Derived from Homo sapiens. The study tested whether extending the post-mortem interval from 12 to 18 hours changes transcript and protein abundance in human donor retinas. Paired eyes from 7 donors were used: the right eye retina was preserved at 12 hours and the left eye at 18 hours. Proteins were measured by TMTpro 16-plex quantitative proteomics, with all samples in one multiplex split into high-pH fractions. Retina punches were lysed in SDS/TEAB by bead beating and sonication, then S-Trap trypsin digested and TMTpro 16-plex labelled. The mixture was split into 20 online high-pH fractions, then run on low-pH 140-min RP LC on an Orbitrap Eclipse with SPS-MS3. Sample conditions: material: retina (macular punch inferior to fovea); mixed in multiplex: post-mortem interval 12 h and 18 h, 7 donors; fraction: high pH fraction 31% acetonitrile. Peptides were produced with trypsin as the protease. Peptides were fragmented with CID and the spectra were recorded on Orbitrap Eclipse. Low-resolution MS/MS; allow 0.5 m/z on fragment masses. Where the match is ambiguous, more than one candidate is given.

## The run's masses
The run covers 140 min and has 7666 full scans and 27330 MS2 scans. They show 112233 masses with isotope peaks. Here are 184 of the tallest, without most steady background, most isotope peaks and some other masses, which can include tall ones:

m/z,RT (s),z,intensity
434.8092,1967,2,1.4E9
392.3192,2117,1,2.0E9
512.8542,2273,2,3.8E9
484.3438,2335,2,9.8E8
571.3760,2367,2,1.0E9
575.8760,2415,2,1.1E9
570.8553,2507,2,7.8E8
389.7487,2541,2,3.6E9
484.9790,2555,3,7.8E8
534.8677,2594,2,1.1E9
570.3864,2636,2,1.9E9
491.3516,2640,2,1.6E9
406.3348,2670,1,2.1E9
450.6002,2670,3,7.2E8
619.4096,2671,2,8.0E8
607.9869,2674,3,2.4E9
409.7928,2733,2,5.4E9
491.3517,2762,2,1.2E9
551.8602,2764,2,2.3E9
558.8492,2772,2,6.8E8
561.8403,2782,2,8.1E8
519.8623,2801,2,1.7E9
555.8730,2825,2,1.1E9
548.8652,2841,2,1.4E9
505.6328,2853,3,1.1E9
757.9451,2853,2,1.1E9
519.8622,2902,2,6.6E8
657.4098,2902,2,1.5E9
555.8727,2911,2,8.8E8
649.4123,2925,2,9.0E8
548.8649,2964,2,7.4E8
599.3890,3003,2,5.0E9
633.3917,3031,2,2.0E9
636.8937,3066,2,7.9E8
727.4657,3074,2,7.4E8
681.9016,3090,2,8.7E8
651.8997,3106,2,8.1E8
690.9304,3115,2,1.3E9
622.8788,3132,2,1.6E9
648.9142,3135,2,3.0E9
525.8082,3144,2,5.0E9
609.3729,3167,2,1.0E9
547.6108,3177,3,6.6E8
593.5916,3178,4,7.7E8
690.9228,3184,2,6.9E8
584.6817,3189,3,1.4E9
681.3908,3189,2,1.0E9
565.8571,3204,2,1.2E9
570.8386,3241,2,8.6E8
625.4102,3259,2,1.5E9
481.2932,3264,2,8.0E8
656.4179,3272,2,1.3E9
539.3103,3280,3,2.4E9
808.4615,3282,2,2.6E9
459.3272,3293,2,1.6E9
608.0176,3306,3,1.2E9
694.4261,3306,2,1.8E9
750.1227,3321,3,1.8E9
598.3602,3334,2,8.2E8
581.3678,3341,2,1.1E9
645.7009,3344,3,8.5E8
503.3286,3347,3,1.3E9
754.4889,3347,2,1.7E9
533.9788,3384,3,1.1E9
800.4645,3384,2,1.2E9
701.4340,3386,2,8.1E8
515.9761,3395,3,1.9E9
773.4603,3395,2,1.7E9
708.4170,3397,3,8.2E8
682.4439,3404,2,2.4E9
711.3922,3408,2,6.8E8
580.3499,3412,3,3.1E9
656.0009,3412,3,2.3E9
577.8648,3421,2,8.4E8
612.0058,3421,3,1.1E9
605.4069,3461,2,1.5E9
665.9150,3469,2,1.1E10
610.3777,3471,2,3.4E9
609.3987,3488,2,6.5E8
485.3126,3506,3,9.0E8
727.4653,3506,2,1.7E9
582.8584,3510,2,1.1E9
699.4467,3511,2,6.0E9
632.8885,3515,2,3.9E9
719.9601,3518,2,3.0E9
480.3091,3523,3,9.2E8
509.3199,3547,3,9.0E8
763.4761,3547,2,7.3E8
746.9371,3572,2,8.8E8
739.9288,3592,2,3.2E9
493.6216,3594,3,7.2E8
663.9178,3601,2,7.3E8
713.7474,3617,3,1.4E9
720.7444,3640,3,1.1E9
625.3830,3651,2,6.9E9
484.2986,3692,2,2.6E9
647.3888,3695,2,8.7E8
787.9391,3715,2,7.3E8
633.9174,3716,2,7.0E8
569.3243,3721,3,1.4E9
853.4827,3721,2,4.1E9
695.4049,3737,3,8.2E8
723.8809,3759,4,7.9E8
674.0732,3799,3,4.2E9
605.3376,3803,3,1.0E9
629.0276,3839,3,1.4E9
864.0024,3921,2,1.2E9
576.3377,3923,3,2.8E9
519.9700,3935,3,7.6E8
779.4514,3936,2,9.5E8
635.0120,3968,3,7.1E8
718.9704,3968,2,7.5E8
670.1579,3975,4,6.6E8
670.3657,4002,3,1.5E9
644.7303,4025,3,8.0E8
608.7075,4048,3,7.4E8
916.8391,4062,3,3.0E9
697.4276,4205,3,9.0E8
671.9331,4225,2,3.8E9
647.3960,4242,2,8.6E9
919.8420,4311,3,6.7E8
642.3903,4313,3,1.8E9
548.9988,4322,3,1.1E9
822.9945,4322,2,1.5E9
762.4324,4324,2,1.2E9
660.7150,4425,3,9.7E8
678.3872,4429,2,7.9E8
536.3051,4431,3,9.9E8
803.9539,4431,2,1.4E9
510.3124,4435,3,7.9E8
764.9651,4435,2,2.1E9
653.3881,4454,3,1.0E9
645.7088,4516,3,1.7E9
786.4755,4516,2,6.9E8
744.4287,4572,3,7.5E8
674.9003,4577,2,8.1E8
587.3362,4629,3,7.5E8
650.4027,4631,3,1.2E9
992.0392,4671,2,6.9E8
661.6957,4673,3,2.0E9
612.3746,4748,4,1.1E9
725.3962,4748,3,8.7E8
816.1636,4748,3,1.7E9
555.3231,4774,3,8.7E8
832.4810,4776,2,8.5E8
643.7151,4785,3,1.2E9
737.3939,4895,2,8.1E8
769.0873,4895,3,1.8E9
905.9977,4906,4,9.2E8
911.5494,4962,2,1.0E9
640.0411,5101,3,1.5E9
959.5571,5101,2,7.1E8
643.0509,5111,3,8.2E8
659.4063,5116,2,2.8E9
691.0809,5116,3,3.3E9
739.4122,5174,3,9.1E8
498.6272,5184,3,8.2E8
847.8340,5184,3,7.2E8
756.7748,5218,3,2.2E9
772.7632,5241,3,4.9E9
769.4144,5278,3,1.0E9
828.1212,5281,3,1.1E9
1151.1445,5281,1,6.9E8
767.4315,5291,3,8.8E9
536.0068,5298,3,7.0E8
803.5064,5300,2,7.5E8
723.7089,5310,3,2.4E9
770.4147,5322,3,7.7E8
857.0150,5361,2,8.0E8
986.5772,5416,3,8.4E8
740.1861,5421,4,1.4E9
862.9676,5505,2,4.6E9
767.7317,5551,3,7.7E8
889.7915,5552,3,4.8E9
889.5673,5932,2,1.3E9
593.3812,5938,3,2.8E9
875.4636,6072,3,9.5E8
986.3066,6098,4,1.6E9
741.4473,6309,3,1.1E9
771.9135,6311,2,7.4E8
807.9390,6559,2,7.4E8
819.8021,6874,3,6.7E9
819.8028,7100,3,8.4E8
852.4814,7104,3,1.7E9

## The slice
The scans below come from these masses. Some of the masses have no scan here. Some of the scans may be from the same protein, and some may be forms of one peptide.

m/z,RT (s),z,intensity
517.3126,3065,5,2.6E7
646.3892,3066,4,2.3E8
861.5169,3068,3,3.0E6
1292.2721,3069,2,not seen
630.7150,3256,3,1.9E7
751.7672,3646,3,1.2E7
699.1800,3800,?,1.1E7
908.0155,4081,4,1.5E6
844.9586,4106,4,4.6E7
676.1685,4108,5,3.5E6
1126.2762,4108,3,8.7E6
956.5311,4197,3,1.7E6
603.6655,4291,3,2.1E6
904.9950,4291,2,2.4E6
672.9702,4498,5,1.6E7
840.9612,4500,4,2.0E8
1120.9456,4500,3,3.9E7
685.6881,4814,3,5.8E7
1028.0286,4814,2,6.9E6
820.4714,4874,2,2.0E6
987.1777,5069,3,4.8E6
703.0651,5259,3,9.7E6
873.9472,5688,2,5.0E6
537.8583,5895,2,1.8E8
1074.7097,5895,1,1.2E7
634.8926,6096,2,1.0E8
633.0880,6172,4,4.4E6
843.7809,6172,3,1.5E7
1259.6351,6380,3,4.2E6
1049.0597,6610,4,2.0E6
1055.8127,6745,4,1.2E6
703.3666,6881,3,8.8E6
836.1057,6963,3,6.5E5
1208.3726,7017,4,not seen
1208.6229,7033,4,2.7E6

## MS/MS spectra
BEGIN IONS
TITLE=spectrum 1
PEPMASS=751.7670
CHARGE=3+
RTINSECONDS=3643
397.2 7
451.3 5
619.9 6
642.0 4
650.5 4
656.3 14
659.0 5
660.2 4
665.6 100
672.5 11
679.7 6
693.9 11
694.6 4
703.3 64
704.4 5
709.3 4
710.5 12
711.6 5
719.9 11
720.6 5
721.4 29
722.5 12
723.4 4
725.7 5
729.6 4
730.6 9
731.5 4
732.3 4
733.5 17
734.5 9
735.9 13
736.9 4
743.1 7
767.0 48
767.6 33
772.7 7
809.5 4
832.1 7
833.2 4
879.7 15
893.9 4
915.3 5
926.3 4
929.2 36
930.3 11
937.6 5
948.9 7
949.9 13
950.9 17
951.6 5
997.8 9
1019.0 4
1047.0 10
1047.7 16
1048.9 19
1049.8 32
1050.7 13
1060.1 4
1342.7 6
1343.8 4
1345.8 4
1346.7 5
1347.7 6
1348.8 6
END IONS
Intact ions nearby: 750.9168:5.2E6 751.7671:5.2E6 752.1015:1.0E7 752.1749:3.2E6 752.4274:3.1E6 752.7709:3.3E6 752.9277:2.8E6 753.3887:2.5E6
Assignments:
y3+ 397.2
y6+ 721.4
y8++ 659.0
y10++ 772.7
b3+ 710.5
b4+ 809.5
b5+ 937.6
b7++ 767.0
b9++ 879.7
b10++ 929.2
b11++ 997.8
b11+++ 665.6
b12+++ 703.3
b3+ iso1 711.6
y6+ iso1 722.5
Possible identities: {"[TMTpro]-YLEVQYK[TMTpro]PQVHIQ": 0.99}
From: Cell adhesion molecule 1 (CADM1, Q9BY67)

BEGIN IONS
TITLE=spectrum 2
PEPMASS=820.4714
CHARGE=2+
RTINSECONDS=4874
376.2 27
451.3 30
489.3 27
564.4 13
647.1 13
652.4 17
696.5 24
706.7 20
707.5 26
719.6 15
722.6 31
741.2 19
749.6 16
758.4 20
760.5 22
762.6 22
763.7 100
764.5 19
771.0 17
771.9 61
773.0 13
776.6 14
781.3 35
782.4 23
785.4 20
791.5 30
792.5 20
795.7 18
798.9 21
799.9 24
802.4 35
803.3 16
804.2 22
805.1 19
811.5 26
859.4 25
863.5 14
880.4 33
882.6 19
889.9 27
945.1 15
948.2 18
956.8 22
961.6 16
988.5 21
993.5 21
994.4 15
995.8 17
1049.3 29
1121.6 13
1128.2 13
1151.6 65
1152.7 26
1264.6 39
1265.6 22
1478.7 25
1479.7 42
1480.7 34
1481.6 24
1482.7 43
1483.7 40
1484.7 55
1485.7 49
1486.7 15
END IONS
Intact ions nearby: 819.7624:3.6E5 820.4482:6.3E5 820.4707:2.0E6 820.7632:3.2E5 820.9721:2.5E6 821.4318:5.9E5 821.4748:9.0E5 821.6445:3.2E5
Assignments:
y6+ 647.1
y8+ 859.4
y9+ 988.5
y10+ 1151.6
y11+ 1264.6
b1+ 376.2
b2+ 489.3
b3+ 652.4
b4+ 781.3
b5+ 880.4
b6+ 993.5
b7+ 1121.6
p-H2O++ 811.5
b4+ iso1 782.4
b6+ iso1 994.4
y10+ iso1 1152.7
y11+ iso1 1265.6
Possible identities: {"[TMTpro]-AIYEVLQVASSR": 0.99}
From: DNA (cytosine-5)-methyltransferase 3A (DNMT3A, Q9Y6K1)

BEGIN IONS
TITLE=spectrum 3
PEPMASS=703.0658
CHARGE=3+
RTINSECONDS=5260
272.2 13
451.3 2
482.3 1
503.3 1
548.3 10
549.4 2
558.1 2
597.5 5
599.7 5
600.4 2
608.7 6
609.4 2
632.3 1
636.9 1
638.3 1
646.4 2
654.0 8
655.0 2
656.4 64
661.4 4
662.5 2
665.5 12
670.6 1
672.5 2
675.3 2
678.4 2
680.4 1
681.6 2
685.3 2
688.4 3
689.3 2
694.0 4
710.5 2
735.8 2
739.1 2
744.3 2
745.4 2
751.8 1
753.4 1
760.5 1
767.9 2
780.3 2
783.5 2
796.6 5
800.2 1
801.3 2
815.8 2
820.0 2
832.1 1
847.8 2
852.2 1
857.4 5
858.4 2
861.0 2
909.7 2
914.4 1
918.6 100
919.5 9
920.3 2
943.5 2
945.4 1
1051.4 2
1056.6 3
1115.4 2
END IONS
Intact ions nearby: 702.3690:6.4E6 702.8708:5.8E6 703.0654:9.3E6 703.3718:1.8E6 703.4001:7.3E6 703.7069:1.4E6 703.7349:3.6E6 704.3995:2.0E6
Assignments:
y2+ 272.2
y6+ 688.4
y7+ 801.3
b4+ 745.4
b7+ 1056.6
b8++ 597.5
b9++ 654.0
b10++ 710.5
b14++ 918.6
Possible identities: {"[TMTpro]-VLNNVVIHLLGDEDPR": 0.99}
From: Huntingtin (HTT, P42858)

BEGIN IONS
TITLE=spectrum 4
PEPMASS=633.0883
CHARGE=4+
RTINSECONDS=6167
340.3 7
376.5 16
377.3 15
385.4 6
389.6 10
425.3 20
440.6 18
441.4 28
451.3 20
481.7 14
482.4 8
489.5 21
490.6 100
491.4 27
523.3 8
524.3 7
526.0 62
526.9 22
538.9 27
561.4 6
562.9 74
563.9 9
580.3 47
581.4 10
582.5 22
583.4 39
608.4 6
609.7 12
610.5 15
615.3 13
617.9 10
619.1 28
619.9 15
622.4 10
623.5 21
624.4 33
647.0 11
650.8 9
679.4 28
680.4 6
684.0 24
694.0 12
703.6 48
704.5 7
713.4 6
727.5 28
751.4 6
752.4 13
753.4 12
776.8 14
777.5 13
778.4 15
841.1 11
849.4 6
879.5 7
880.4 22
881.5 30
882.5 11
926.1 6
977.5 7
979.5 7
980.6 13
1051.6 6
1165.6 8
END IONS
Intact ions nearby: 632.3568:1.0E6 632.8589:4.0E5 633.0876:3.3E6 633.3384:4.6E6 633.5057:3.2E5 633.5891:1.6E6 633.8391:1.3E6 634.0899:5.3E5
Assignments:
y1+ 451.3
y2+ 580.3
y6++ 538.9
y7++ 582.5
y8++ 647.0
y9++ 703.6
y10++ 776.8
y11++ 841.1
b3+ 608.4
b5+ 778.4
b6+ 849.4
b7+ 977.5
b8++ 562.9
b10++ 684.0
b11++ 727.5
b9-H2O++ 610.5
y3+ or b4+ 679.4
y2+ iso1 581.4
Possible identities: {"[TMTpro]-N[Deamidated]GMAVAQFLESNPWVEK[TMTpro]": 0.95}
From: Cystathionine gamma-lyase (CTH, P32929)

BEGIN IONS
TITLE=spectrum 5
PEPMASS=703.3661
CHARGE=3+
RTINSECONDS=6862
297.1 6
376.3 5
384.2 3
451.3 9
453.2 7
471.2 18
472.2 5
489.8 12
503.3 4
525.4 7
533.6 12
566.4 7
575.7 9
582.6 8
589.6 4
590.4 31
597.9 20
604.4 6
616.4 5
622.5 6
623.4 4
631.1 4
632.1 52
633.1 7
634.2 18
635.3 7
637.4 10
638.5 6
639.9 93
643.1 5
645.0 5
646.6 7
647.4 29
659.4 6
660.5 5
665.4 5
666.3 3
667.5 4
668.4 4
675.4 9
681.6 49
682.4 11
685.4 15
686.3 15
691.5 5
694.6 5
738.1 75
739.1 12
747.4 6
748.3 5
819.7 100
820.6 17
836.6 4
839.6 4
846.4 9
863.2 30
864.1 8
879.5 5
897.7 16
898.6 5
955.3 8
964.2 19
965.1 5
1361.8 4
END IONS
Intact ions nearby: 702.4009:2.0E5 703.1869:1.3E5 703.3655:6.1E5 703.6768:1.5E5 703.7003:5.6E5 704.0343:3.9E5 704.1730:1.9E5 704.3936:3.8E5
Assignments:
y2+ 297.1
y3+ 384.2
y4+ 471.2
y5+ 634.2
y6+ 747.4
y7+ 846.4
b1+ 376.3
b3+ 622.5
b5+ 879.5
b6++ 489.8
b8++ 582.6
b9++ 632.1
b10+ 1361.8
b10++ 681.6
b11++ 738.1
b12++ 819.7
b13++ 863.2
b15++ 964.2
y4-H2O+ 453.2
b3-H2O+ 604.4
b14-H2O++ 897.7
y4+ iso1 472.2
y5+ iso1 635.3
Possible identities: {"[TMTpro]-AFVEQVANVVLYSSDY": 0.90}
From: S-arrestin (SAG, P10523)

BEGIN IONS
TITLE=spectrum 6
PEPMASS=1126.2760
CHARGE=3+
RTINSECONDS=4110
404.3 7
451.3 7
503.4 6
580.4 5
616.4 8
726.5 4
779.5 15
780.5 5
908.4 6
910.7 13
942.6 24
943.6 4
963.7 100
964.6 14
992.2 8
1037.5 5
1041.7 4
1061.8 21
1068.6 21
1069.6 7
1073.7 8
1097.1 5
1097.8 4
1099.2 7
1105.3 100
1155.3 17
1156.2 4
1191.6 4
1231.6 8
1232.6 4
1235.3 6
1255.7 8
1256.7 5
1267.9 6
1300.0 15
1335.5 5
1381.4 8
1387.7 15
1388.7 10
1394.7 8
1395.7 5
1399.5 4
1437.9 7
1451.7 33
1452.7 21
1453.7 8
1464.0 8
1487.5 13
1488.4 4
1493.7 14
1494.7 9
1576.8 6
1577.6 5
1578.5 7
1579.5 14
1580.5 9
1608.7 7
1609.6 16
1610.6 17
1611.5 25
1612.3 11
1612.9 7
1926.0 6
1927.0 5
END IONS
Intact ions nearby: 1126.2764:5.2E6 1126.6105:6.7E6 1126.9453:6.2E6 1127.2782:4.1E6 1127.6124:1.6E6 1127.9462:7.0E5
Assignments:
y1+ 451.3
y2+ 580.4
y5+ 908.4
y6+ 1037.5
y8+ 1255.7
y10+ 1451.7
y10++ 726.5
y11++ 942.6
y12++ 992.2
y13++ 1073.7
y14++ 1155.3
y18++ 1381.4
y19++ 1437.9
y20++ 1487.5
b1+ 404.3
b2+ 503.4
b3+ 616.4
b7+ 1068.6
b8+ 1231.6
b9+ 1394.7
b10+ 1493.7
b11+ 1926.0
b11++ 963.7
b13++ 1061.8
b14++ 1097.1
b16++ 1235.3
b18++ 1335.5
b19++ 1399.5
b20++ 1464.0
y4+ or b4+ 779.5
y17++ or b17++ 1300.0
b7+ iso1 1069.6
b8+ iso1 1232.6
y8+ iso1 1256.7
b9+ iso1 1395.7
y10+ iso1 1452.7
b10+ iso1 1494.7
b11+ iso1 1927.0
Possible identities: {"[TMTpro]-VVLYSSDYYVK[TMTpro]PVAM[Oxidation]EEAQEK[TMTpro]": 0.99}
From: S-arrestin (SAG, P10523)

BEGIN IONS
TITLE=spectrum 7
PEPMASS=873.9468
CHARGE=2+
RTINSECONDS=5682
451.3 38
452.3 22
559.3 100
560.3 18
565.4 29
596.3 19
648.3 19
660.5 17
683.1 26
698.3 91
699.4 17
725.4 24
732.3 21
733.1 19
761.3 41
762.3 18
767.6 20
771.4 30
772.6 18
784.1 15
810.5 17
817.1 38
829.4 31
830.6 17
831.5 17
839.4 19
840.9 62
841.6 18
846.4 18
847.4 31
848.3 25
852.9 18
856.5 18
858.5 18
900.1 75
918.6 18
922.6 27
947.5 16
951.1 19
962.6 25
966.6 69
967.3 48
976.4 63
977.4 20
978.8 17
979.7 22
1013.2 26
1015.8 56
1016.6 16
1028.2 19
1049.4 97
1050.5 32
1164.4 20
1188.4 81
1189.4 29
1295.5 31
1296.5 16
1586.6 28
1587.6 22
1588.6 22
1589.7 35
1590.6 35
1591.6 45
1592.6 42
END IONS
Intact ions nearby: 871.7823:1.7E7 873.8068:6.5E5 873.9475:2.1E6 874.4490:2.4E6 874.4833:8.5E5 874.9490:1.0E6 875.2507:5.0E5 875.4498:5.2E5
Assignments:
y5+ 559.3
y7+ 771.4
y8+ 918.6
y9+ 1049.4
y10+ 1164.4
y11+ 1295.5
y11++ 648.3
b3+ 698.3
b4+ 829.4
b5+ 976.4
b7+ 1188.4
b2-H2O+ 565.4
y5+ iso1 560.3
b3+ iso1 699.4
y7+ iso1 772.6
b4+ iso1 830.6
b5+ iso1 977.4
y9+ iso1 1050.5
b7+ iso1 1189.4
y11+ iso1 1296.5
Possible identities: {"[TMTpro]-FMDMFPDASLIR": 0.99}
From: ATP-dependent RNA helicase SUPV3L1, mitochondrial (SUPV3L1, Q8IYB8)

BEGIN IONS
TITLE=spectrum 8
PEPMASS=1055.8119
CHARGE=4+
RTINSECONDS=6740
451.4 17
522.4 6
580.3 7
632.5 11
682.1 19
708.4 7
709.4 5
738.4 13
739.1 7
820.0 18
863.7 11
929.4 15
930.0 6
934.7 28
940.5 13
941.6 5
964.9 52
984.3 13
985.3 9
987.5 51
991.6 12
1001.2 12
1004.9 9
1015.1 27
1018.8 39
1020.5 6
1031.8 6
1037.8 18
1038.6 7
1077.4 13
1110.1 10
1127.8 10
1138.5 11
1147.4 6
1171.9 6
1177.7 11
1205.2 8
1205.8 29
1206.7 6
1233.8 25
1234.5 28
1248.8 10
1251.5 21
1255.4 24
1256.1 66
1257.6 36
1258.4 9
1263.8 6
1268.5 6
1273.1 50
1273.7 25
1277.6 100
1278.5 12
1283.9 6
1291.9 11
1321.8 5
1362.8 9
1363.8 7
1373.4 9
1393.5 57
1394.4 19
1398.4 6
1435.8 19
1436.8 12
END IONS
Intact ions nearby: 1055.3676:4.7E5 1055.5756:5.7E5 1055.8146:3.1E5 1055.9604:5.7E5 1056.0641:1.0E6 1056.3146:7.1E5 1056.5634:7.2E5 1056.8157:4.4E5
Assignments:
y1+ 451.4
y2+ 580.3
y3+ 708.4
y10+ 1435.8
y11++ 934.7
y12++ 984.3
y17++ 1291.9
y18++ 1373.4
b9+ 1263.8
b10+ 1362.8
b10++ 682.1
b13++ 863.7
b15++ 964.9
b17++ 1127.8
b19++ 1393.5
y6-NH3+ 1020.5
y9-NH3+ 1321.8
b10+ iso1 1363.8
y10+ iso1 1436.8
Possible identities: {"[TMTpro]-AFVEQVAN[Deamidated]VVLYSSDYYVK[TMTpro]PVAMEEAQEK[TMTpro]": 0.70, "[TMTpro]-AFVEQ[Deamidated]VANVVLYSSDYYVK[TMTpro]PVAMEEAQEK[TMTpro]": 0.15, "anything else": 0.15}
The peaks do not settle the modification site.
From: S-arrestin (SAG, P10523)

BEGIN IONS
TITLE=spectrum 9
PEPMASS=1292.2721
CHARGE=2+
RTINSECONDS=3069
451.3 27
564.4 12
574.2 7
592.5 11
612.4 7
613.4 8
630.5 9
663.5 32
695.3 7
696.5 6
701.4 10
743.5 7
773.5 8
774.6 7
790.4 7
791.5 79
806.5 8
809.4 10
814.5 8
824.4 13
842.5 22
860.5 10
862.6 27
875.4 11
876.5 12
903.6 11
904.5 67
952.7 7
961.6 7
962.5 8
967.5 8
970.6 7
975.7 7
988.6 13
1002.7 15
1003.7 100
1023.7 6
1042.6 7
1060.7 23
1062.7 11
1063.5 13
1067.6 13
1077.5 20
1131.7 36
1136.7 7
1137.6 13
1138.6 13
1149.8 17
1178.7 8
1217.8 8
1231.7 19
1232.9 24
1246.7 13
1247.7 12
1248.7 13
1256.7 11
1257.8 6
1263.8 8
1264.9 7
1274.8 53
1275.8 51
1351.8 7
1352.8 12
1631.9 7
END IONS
Assignments:
y1+ 451.3
y2+ 564.4
y6+ 952.7
y7+ 1023.7
y8+ 1136.7
y10+ 1351.8
b5+ 1231.7
b3-NH3+ 970.6
Possible identities: {"[TMTpro]-IK[TMTpro]HEDTNLASSTIIK[TMTpro] via the M+1 peak": 0.80, "anything else": 0.20}
From: S-arrestin (SAG, P10523), if the peptide is right

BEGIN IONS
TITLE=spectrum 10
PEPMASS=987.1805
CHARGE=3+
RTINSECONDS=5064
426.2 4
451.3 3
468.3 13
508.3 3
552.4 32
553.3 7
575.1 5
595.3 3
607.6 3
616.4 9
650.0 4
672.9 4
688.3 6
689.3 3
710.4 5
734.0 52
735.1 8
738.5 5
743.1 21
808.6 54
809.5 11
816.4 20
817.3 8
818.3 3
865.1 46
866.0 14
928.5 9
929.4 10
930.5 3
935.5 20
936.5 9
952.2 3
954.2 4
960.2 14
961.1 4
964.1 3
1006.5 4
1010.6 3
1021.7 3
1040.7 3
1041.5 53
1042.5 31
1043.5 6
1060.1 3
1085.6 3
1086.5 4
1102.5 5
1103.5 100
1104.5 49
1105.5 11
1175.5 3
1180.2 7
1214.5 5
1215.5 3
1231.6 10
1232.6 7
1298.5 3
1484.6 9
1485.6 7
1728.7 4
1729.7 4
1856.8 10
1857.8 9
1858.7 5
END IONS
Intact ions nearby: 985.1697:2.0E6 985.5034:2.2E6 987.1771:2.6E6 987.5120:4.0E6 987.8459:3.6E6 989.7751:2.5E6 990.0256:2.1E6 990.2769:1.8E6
Assignments:
y1+ 451.3
y2+ 508.3
y3+ 595.3
y4+ 710.4
y6+ 935.5
y6++ 468.3
y7+ 1006.5
y8+ 1103.5
y8++ 552.4
y9+ 1231.6
y9++ 616.4
y10++ 672.9
y11++ 738.5
y15++ 960.2
b2+ 553.3
b5+ 928.5
b6+ 1041.5
b8+ 1298.5
b10+ 1484.6
b10++ 743.1
b11++ 808.6
b12+ 1728.7
b12++ 865.1
b13+ 1856.8
b13++ 929.4
y8-H2O+ 1085.6
y8-NH3+ 1086.5
y9-NH3+ 1214.5
b10-H2O++ 734.0
y6+ iso1 936.5
b6+ iso1 1042.5
y8+ iso1 1104.5
y9-NH3+ iso1 1215.5
y9+ iso1 1232.6
b10+ iso1 1485.6
b12+ iso1 1729.7
b13+ iso1 1857.8
Possible identities: {"[TMTpro]-TFPDYLPC[Carbamidomethyl]SVMLQPAPQDSGK[TMTpro]": 0.99}
From: S-arrestin (SAG, P10523)

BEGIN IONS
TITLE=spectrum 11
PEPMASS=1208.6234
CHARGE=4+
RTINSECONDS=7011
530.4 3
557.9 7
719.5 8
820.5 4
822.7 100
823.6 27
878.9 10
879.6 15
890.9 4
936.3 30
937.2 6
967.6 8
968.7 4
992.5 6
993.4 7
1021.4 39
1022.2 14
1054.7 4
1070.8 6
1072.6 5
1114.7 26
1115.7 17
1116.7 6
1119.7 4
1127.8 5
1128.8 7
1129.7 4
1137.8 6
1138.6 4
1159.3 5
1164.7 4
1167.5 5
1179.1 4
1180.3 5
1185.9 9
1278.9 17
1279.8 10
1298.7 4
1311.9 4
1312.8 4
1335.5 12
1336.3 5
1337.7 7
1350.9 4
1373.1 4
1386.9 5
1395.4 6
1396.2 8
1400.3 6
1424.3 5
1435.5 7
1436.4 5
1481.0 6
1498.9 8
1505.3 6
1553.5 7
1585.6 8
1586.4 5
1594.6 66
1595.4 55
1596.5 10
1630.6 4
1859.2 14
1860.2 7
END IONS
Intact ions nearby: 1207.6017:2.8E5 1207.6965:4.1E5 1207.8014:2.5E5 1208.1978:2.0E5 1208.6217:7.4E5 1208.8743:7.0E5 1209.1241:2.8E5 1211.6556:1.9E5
Assignments:
y9+ 1114.7
y9++ 557.9
y11++ 822.7
y12++ 878.9
y13++ 936.3
y16++ 1070.8
y18++ 1185.9
y19++ 1278.9
y20++ 1335.5
b4+ 719.5
b5+ 820.5
b6+ 967.6
b7+ 1054.7
b9+ 1298.7
b22++ 1424.3
b25++ 1594.6
b27++ 1859.2
b25-H2O++ 1585.6
b6+ iso1 968.7
y9+ iso1 1115.7
Possible identities: {"[TMTpro]-LTSITFSDENDDQDFELWDDVGLNIPK[TMTpro]PPDLLQLYR via the M+1 peak": 0.90}
From: RAB11-binding protein RELCH (RELCH, Q9P260)

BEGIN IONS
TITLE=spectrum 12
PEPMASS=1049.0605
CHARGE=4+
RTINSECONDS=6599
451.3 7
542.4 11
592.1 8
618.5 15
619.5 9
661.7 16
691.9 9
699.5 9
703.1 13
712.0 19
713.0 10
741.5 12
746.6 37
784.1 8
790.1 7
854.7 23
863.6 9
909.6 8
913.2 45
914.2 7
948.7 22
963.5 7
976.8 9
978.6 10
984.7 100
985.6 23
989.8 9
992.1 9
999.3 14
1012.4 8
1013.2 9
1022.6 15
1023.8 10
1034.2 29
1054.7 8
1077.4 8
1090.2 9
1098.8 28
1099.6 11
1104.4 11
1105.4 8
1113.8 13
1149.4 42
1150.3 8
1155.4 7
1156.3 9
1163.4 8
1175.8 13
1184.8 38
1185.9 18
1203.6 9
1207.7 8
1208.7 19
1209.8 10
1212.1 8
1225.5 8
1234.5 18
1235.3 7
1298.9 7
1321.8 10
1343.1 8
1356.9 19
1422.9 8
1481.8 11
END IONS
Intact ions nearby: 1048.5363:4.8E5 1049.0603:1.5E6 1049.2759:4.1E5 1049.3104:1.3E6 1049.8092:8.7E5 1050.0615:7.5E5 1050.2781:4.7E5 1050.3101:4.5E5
Assignments:
y1+ 451.3
y5+ 863.6
y14++ 984.7
y15++ 1034.2
y16++ 1098.8
y17++ 1149.4
y18++ 1184.8
y19++ 1234.5
y20++ 1298.9
y29+++ 1163.4
b3+ 618.5
b6+ 909.6
b7+ 1022.6
b9+ 1208.7
b10+ 1321.8
b11+ 1422.9
b15++ 913.2
b16++ 948.7
b17++ 999.3
b18-H2O++ 1054.7
a12+ 1481.8
b7+ iso1 1023.8
b9+ iso1 1209.8
Possible identities: {"[TMTpro]-LTVSGFLGELTSSEVATEVPFRLMHPQ[Deamidated]PEDPAK[TMTpro] via the M+1 peak": 0.85, "anything else": 0.15}
From: S-arrestin (SAG, P10523)

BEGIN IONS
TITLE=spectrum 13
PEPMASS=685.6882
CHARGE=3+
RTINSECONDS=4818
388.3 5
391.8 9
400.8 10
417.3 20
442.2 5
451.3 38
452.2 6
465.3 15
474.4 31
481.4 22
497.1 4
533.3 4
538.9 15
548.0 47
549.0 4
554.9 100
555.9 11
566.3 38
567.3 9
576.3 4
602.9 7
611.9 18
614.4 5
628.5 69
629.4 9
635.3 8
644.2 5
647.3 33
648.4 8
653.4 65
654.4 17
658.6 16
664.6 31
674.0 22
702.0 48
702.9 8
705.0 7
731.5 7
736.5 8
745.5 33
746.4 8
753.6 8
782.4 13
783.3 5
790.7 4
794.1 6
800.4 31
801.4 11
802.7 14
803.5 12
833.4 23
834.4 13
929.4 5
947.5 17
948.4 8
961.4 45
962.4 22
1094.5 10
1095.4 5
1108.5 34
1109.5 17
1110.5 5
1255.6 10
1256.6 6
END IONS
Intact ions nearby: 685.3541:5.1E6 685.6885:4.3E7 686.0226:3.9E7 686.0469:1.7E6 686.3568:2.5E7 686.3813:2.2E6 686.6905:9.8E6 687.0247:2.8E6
Assignments:
y1+ 451.3
y2+ 566.3
y3+ 653.4
y4+ 800.4
y4++ 400.8
y5+ 947.5
y5++ 474.4
y6+ 1094.5
y6++ 548.0
y7++ 611.9
y8++ 705.0
b3+ 576.3
b4+ 647.3
b5+ 833.4
b5++ 417.3
b6+ 961.4
b6++ 481.4
b7+ 1108.5
b7++ 554.9
b8+ 1255.6
b8++ 628.5
b9++ 702.0
b10++ 745.5
b11++ 802.7
y3-H2O+ 635.3
y4-H2O+ 782.4
y5-H2O+ 929.4
y6-H2O++ 538.9
y7-H2O++ 602.9
y9-H2O++ 731.5
b10-H2O++ 736.5
y1+ iso1 452.2
y2+ iso1 567.3
b4+ iso1 648.4
y3+ iso1 654.4
y4+ iso1 801.4
b5+ iso1 834.4
y5+ iso1 948.4
b6+ iso1 962.4
y6+ iso1 1095.4
b7+ iso1 1109.5
b8+ iso1 1256.6
Possible identities: {"[TMTpro]-AEAAWQFFM[Oxidation]SDK[TMTpro]": 0.99}
From: S-arrestin (SAG, P10523)

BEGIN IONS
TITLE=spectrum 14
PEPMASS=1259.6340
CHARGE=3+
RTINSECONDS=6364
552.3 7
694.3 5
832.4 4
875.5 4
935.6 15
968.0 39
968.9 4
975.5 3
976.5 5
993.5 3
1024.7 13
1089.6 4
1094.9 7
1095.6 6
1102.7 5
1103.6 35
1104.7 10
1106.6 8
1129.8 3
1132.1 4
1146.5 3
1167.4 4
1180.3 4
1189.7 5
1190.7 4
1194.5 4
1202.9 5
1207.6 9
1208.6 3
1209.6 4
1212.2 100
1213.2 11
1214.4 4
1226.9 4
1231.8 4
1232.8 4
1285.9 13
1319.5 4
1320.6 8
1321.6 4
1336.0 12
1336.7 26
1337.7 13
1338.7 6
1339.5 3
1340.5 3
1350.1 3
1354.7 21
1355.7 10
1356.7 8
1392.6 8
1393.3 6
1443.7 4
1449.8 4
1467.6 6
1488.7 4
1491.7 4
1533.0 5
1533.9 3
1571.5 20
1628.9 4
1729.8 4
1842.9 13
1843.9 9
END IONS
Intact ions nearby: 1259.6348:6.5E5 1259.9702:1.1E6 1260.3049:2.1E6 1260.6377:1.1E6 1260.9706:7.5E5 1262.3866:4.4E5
Compared with scan 10, the neutral mass is about 817.36 Da heavier. Shared peaks include scan 10's y6+, y8+, y8++ and y9+. Shifted by that mass, divided by the ion's charge: scan 10's y9++ to 1024.7 (y16++ here).
Assignments:
y6+ 935.6
y8+ 1103.6
y8++ 552.3
y9+ 1231.8
y11+ 1491.7
y15++ 968.0
y16++ 1024.7
y19++ 1212.2
y20++ 1285.9
y21++ 1336.0
y22++ 1392.6
y25++ 1571.5
b9+ 993.5
b10+ 1106.6
b11+ 1207.6
b12+ 1354.7
b15+ 1729.8
b16+ 1842.9
b9-H2O+ 975.5
b9-NH3+ 976.5
b10-NH3+ 1089.6
b11-H2O+ 1189.7
y8+ iso1 1104.7
b11+ iso1 1208.6
y9+ iso1 1232.8
b12+ iso1 1355.7
b16+ iso1 1843.9
Possible identities: {"LGSNTYPFLLTFPDYLPC[Carbamidomethyl]SVM[Oxidation]LQPAPQDSGK[TMTpro]": 0.90}
From: S-arrestin (SAG, P10523)

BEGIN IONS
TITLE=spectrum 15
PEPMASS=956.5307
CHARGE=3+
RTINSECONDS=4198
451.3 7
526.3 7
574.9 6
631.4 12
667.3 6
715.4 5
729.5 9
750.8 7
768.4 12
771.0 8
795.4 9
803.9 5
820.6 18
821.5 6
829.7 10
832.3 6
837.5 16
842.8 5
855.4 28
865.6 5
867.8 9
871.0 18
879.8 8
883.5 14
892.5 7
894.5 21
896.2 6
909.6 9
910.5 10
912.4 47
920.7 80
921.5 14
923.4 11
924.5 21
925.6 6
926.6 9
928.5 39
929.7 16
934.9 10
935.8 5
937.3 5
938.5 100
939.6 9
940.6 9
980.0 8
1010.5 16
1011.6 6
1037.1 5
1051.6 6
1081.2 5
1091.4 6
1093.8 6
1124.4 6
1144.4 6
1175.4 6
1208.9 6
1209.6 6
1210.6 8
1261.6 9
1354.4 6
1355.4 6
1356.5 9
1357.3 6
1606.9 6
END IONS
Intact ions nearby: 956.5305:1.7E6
Assignments:
y1+ 451.3
y4+ 795.4
y5+ 909.6
y6+ 1010.5
y8+ 1210.6
y12+ 1606.9
y12++ 803.9
b4+ 865.6
b6+ 1051.6
b6++ 526.3
b7++ 574.9
b8+ 1261.6
b8++ 631.4
b10++ 729.5
b12++ 829.7
b13++ 879.8
b15++ 980.0
b16++ 1037.1
y5-NH3+ 892.5
b11-H2O++ 771.0
b12-H2O++ 820.6
b13-H2O++ 871.0
b14-H2O++ 920.7
a4+ 837.5
a5+ 894.5
y6+ iso1 1011.6
Possible identities: {"[TMTpro]-IYFHGEPIPVTVTVTNNTEK[TMTpro]": 0.99}
From: S-arrestin (SAG, P10523)

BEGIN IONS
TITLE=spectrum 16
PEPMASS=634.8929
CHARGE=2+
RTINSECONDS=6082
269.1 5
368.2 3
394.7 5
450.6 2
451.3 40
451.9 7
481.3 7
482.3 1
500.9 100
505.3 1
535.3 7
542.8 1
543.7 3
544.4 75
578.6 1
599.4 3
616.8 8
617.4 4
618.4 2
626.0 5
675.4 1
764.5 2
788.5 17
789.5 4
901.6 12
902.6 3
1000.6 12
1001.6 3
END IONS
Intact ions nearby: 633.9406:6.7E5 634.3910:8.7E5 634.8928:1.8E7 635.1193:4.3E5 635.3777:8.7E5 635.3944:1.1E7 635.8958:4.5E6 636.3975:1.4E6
Assignments:
y2+ 269.1
y3+ 368.2
y4+ 481.3
y7+ 764.5
b2+ 505.3
b4+ 675.4
b5+ 788.5
b6+ 901.6
b7+ 1000.6
p-H2O++ 626.0
y4+ iso1 482.3
b5+ iso1 789.5
b6+ iso1 902.6
b7+ iso1 1001.6
Possible identities: {"[TMTpro]-TVLGILVSY": 0.99}
From: S-arrestin (SAG, P10523)

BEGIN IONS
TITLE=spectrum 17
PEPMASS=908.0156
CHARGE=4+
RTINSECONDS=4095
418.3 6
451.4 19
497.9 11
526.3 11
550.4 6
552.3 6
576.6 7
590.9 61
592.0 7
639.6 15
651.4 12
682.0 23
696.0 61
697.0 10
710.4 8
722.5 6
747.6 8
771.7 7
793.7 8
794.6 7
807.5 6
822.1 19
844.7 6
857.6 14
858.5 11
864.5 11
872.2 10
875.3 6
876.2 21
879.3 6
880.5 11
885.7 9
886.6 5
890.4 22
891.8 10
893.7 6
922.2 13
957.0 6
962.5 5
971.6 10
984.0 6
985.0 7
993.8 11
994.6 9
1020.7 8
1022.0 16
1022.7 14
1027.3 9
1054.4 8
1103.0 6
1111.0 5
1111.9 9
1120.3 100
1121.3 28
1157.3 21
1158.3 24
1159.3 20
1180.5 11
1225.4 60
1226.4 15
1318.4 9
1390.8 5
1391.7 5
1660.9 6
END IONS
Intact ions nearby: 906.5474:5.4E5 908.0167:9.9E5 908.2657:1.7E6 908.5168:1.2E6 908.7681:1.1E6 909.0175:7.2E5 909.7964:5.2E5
Assignments:
y1+ 451.4
y2+ 550.4
y3+ 651.4
y8++ 771.7
y9++ 822.1
y11++ 922.2
y12++ 971.6
y13++ 1022.0
y13+++ 682.0
y15++ 1120.3
y17++ 1225.4
y19++ 1318.4
y19+++ 879.3
b3+ 710.4
b4+ 857.6
b5++ 497.9
b6++ 526.3
b7+ 1180.5
b7++ 590.9
b8++ 639.6
b9+ 1390.8
b9++ 696.0
b12++ 844.7
b22+++ 1027.3
b15-H2O++ 985.0
b21+++ or b15++ 993.8
b9+ iso1 1391.7
Possible identities: {"[TMTpro]-EIYFHGEPIPVTVTVTNNTEK[TMTpro]TVK[TMTpro]": 0.99}
From: S-arrestin (SAG, P10523)

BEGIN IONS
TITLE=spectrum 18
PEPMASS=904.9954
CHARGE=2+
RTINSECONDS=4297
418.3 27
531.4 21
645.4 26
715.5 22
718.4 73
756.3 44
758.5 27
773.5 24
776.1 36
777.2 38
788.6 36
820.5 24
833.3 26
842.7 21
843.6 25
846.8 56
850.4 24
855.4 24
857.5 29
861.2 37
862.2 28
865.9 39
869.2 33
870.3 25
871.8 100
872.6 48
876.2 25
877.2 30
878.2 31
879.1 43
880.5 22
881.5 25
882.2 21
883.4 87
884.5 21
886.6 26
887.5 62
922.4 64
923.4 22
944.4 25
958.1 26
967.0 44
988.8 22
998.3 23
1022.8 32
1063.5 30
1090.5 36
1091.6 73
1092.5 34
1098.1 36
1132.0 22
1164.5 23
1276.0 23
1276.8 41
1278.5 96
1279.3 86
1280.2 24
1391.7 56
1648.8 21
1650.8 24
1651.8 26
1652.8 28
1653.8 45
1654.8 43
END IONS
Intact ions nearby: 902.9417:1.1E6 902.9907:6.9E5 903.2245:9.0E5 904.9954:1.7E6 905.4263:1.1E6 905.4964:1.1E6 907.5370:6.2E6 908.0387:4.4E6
Assignments:
y7+ 718.4
y9+ 922.4
y11+ 1164.5
y12+ 1278.5
y13+ 1391.7
b1+ 418.3
b2+ 531.4
b3+ 645.4
b4+ 758.5
b5+ 887.5
b6+ 944.4
b7+ 1091.6
y9+ iso1 923.4
b7+ iso1 1092.5
y12+ iso1 1279.3
Possible identities: {"[TMTpro]-LLNLEGFPSGSQSR": 0.99}
From: ATP-dependent RNA helicase SUPV3L1, mitochondrial (SUPV3L1, Q8IYB8)

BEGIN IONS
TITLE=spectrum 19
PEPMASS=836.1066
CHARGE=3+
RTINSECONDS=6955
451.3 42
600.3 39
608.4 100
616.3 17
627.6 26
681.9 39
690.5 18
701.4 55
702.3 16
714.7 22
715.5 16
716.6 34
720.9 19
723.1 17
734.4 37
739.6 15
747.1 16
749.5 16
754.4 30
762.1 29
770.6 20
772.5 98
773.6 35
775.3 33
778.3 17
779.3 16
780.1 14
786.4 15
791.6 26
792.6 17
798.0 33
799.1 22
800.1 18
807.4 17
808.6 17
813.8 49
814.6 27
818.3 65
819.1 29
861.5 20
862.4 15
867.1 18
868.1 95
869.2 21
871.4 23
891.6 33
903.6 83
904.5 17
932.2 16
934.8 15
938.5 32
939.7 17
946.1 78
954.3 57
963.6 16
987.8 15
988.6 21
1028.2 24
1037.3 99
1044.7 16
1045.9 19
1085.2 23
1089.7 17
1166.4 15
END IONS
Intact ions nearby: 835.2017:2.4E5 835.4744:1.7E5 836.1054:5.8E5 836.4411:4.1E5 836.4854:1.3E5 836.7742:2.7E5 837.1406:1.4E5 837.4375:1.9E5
Assignments:
y4+ 600.3
y5+ 701.4
y6+ 772.5
y7+ 871.4
y14++ 867.1
b6+ 988.6
b9++ 681.9
b10++ 762.1
b11++ 818.3
b12++ 868.1
b13++ 903.6
b14++ 954.3
b16++ 1085.2
y6-H2O+ 754.4
y5+ iso1 702.3
y6+ iso1 773.6
Possible identities: {"[TMTpro]-LEQVDVNLFC[Carbamidomethyl]LVATDFYR": 0.90}
From: Huntingtin (HTT, P42858)

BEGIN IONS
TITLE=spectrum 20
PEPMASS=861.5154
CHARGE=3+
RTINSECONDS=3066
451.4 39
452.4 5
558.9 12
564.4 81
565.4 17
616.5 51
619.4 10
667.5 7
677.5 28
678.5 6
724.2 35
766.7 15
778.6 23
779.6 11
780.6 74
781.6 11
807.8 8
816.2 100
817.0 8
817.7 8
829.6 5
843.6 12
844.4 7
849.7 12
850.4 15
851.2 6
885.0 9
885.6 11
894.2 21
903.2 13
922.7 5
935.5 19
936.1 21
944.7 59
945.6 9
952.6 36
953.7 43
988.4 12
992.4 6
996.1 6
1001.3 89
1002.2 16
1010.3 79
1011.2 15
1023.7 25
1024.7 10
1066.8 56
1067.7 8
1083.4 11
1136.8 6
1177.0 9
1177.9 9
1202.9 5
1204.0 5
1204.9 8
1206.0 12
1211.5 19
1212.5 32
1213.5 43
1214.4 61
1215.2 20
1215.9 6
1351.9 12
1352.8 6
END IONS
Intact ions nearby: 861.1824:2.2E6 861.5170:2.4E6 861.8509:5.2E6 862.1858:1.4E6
Assignments:
y1+ 451.4
y2+ 564.4
y3+ 677.5
y4+ 778.6
y6+ 952.6
y7+ 1023.7
y8+ 1136.8
y10+ 1351.9
y14++ 1083.4
b4++ 558.9
b5++ 616.5
b7++ 724.2
b8++ 780.6
b9++ 816.2
b11++ 903.2
b12++ 953.7
b13++ 1010.3
b14++ 1066.8
b11-H2O++ 894.2
b12-H2O++ 944.7
b13-H2O++ 1001.3
y1+ iso1 452.4
y2+ iso1 565.4
y3+ iso1 678.5
y4+ iso1 779.6
y7+ iso1 1024.7
y10+ iso1 1352.8
Possible identities: {"[TMTpro]-IK[TMTpro]HEDTNLASSTIIK[TMTpro]": 0.99}
From: S-arrestin (SAG, P10523)

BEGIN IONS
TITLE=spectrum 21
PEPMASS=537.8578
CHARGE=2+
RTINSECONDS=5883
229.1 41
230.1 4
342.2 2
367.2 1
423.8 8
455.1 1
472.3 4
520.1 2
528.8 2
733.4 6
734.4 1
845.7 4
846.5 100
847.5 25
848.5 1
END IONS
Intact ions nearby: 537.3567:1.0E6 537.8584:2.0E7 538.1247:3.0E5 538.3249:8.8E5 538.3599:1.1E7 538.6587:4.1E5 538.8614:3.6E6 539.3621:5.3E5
Assignments:
y2+ 229.1
y3+ 342.2
b4+ 733.4
b5+ 846.5
b4+ iso1 734.4
b5+ iso1 847.5
Possible identities: {"[TMTpro]-TLTLLPL": 0.90, "[TMTpro]-TLTLIPL": 0.05}
The I/L forms fit the peaks equally well.
From: S-arrestin (SAG, P10523) (or a close relative)

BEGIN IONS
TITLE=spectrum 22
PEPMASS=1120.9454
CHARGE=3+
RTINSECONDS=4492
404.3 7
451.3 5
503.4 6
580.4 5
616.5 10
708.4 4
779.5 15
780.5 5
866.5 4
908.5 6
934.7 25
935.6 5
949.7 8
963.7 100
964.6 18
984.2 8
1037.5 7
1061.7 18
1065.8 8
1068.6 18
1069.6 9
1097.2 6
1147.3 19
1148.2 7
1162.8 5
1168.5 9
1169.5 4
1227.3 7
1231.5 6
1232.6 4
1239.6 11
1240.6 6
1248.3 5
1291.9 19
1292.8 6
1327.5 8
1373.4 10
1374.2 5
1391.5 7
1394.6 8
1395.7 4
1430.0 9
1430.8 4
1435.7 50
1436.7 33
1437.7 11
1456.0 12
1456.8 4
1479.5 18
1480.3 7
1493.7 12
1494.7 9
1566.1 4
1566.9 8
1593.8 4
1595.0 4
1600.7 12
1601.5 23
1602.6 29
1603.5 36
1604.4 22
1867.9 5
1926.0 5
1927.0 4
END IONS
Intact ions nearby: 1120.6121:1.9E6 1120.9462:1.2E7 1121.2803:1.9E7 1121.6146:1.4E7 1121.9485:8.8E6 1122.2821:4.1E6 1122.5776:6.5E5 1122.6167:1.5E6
Compared with scan 6, the neutral mass is about 15.99 Da lighter. Recurring here: that scan's b11+, b11++, b13++, b14++, y1+, y2+, y5+ and y6+. Shifted by that mass, divided by the ion's charge: that scan's b16++ to 1227.3, b19++ to 1391.5, b20++ to 1456.0, y8+ to 1239.6, y10+ to 1435.7.
Assignments:
y1+ 451.3
y2+ 580.4
y3+ 708.4
y5+ 908.5
y6+ 1037.5
y7+ 1168.5
y8+ 1239.6
y10+ 1435.7
y11+ 1867.9
y11++ 934.7
y12++ 984.2
y13++ 1065.8
y14++ 1147.3
y16++ 1248.3
y18++ 1373.4
y19++ 1430.0
y20++ 1479.5
b1+ 404.3
b2+ 503.4
b3+ 616.5
b5+ 866.5
b7+ 1068.6
b8+ 1231.5
b9+ 1394.6
b10+ 1493.7
b11+ 1926.0
b11++ 963.7
b13++ 1061.7
b14++ 1097.2
b15++ 1162.8
b16++ 1227.3
b19++ 1391.5
b20++ 1456.0
y4+ or b4+ 779.5
b17++ or y17++ 1291.9
b7+ iso1 1069.6
y7+ iso1 1169.5
b8+ iso1 1232.6
y8+ iso1 1240.6
b9+ iso1 1395.7
y10+ iso1 1436.7
b10+ iso1 1494.7
b11+ iso1 1927.0
Possible identities: {"[TMTpro]-VVLYSSDYYVK[TMTpro]PVAMEEAQEK[TMTpro]": 0.99}
From: S-arrestin (SAG, P10523)

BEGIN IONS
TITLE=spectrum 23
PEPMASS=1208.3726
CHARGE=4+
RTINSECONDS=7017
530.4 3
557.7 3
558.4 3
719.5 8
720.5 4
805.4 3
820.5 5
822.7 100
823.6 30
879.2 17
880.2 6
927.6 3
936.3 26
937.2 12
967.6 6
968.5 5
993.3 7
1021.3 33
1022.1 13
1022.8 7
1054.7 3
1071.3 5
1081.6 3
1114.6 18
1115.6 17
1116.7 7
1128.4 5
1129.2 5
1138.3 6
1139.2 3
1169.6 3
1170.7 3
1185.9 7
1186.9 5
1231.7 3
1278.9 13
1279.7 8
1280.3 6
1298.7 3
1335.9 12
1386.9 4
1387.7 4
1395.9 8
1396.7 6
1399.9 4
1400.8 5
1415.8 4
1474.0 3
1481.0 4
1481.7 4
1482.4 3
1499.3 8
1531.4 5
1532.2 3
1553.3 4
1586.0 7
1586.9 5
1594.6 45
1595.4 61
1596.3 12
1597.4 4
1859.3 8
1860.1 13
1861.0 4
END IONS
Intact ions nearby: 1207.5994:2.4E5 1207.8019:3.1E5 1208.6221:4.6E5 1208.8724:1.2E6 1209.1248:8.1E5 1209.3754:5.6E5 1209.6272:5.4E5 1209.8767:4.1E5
Assignments:
y6+ 805.4
y9+ 1114.6
y11++ 822.7
y12++ 879.2
y13++ 936.3
y17++ 1128.4
y18++ 1185.9
y19++ 1278.9
y21++ 1399.9
b4+ 719.5
b5+ 820.5
b6+ 967.6
b7+ 1054.7
b8+ 1169.6
b9+ 1298.7
b21++ 1395.9
b23++ 1481.0
b27++ 1859.3
y15++ or y23+++ 1021.3
b25++ or y24++ 1594.6
b4+ iso1 720.5
b8+ iso1 1170.7
Possible identities: {"[TMTpro]-LTSITFSDENDDQDFELWDDVGLNIPK[TMTpro]PPDLLQLYR": 0.90}
From: RAB11-binding protein RELCH (RELCH, Q9P260)

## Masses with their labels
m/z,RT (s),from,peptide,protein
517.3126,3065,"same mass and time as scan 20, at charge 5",[TMTpro]-IK[TMTpro]HEDTNLASSTIIK[TMTpro],SAG
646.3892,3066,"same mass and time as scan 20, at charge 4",[TMTpro]-IK[TMTpro]HEDTNLASSTIIK[TMTpro],SAG
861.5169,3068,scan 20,[TMTpro]-IK[TMTpro]HEDTNLASSTIIK[TMTpro],SAG
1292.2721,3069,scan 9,[TMTpro]-IK[TMTpro]HEDTNLASSTIIK[TMTpro] via the M+1 peak (uncertain),"SAG, if the peptide is right"
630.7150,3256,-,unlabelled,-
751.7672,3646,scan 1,[TMTpro]-YLEVQYK[TMTpro]PQVHIQ,CADM1
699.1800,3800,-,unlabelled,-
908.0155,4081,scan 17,[TMTpro]-EIYFHGEPIPVTVTVTNNTEK[TMTpro]TVK[TMTpro],SAG
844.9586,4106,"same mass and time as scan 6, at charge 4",[TMTpro]-VVLYSSDYYVK[TMTpro]PVAM[Oxidation]EEAQEK[TMTpro],SAG
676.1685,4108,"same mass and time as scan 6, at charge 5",[TMTpro]-VVLYSSDYYVK[TMTpro]PVAM[Oxidation]EEAQEK[TMTpro],SAG
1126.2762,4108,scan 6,[TMTpro]-VVLYSSDYYVK[TMTpro]PVAM[Oxidation]EEAQEK[TMTpro],SAG
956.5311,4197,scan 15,[TMTpro]-IYFHGEPIPVTVTVTNNTEK[TMTpro],SAG
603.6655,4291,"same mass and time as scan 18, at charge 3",[TMTpro]-LLNLEGFPSGSQSR,SUPV3L1
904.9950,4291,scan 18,[TMTpro]-LLNLEGFPSGSQSR,SUPV3L1
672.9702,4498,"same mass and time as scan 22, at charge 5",[TMTpro]-VVLYSSDYYVK[TMTpro]PVAMEEAQEK[TMTpro],SAG
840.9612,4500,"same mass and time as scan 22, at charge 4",[TMTpro]-VVLYSSDYYVK[TMTpro]PVAMEEAQEK[TMTpro],SAG
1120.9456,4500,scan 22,[TMTpro]-VVLYSSDYYVK[TMTpro]PVAMEEAQEK[TMTpro],SAG
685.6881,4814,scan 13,[TMTpro]-AEAAWQFFM[Oxidation]SDK[TMTpro],SAG
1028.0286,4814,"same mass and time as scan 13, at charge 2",[TMTpro]-AEAAWQFFM[Oxidation]SDK[TMTpro],SAG
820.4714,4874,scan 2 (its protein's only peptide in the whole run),[TMTpro]-AIYEVLQVASSR,DNMT3A (rests on one peptide)
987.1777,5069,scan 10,[TMTpro]-TFPDYLPC[Carbamidomethyl]SVMLQPAPQDSGK[TMTpro],SAG
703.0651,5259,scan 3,[TMTpro]-VLNNVVIHLLGDEDPR,HTT
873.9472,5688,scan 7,[TMTpro]-FMDMFPDASLIR,SUPV3L1
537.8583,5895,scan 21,[TMTpro]-TLTLLPL,SAG (or a close relative)
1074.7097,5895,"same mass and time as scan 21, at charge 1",[TMTpro]-TLTLLPL,SAG (or a close relative)
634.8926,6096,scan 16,[TMTpro]-TVLGILVSY,SAG
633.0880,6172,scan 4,[TMTpro]-N[Deamidated]GMAVAQFLESNPWVEK[TMTpro],CTH
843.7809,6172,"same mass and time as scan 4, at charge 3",[TMTpro]-N[Deamidated]GMAVAQFLESNPWVEK[TMTpro],CTH
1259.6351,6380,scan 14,LGSNTYPFLLTFPDYLPC[Carbamidomethyl]SVM[Oxidation]LQPAPQDSGK[TMTpro],SAG
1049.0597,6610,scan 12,[TMTpro]-LTVSGFLGELTSSEVATEVPFRLMHPQ[Deamidated]PEDPAK[TMTpro] via the M+1 peak,SAG
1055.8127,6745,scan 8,[TMTpro]-AFVEQVAN[Deamidated]VVLYSSDYYVK[TMTpro]PVAMEEAQEK[TMTpro] (site uncertain),SAG
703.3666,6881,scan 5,[TMTpro]-AFVEQVANVVLYSSDY,SAG
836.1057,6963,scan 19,[TMTpro]-LEQVDVNLFC[Carbamidomethyl]LVATDFYR,HTT
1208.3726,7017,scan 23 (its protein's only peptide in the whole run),[TMTpro]-LTSITFSDENDDQDFELWDDVGLNIPK[TMTpro]PPDLLQLYR,RELCH (rests on one peptide)
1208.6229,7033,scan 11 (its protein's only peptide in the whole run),[TMTpro]-LTSITFSDENDDQDFELWDDVGLNIPK[TMTpro]PPDLLQLYR via the M+1 peak,RELCH (rests on one peptide)

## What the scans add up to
- Scans 3 and 19: 2 peptides of Huntingtin (HTT, P42858). These scans cover residues 907-922 and 3083-3100 of its 3142 residues.
- Scans 5, 6, 8, 10, 12, 13, 14, 15, 16, 17, 20, 21 and 22: 12 peptides of S-arrestin (SAG, P10523). These scans cover residues 115-145, 194-205, 216-239, 243-271, 281-287, 303-317, 323-331 and 337-369 of its 405 residues. 1 of the peptides could also come from a close relative. Scan 9 may belong here too.
- Scans 7 and 18: 2 peptides of ATP-dependent RNA helicase SUPV3L1, mitochondrial (SUPV3L1, Q8IYB8). These scans cover residues 645-656 and 685-698 of its 786 residues.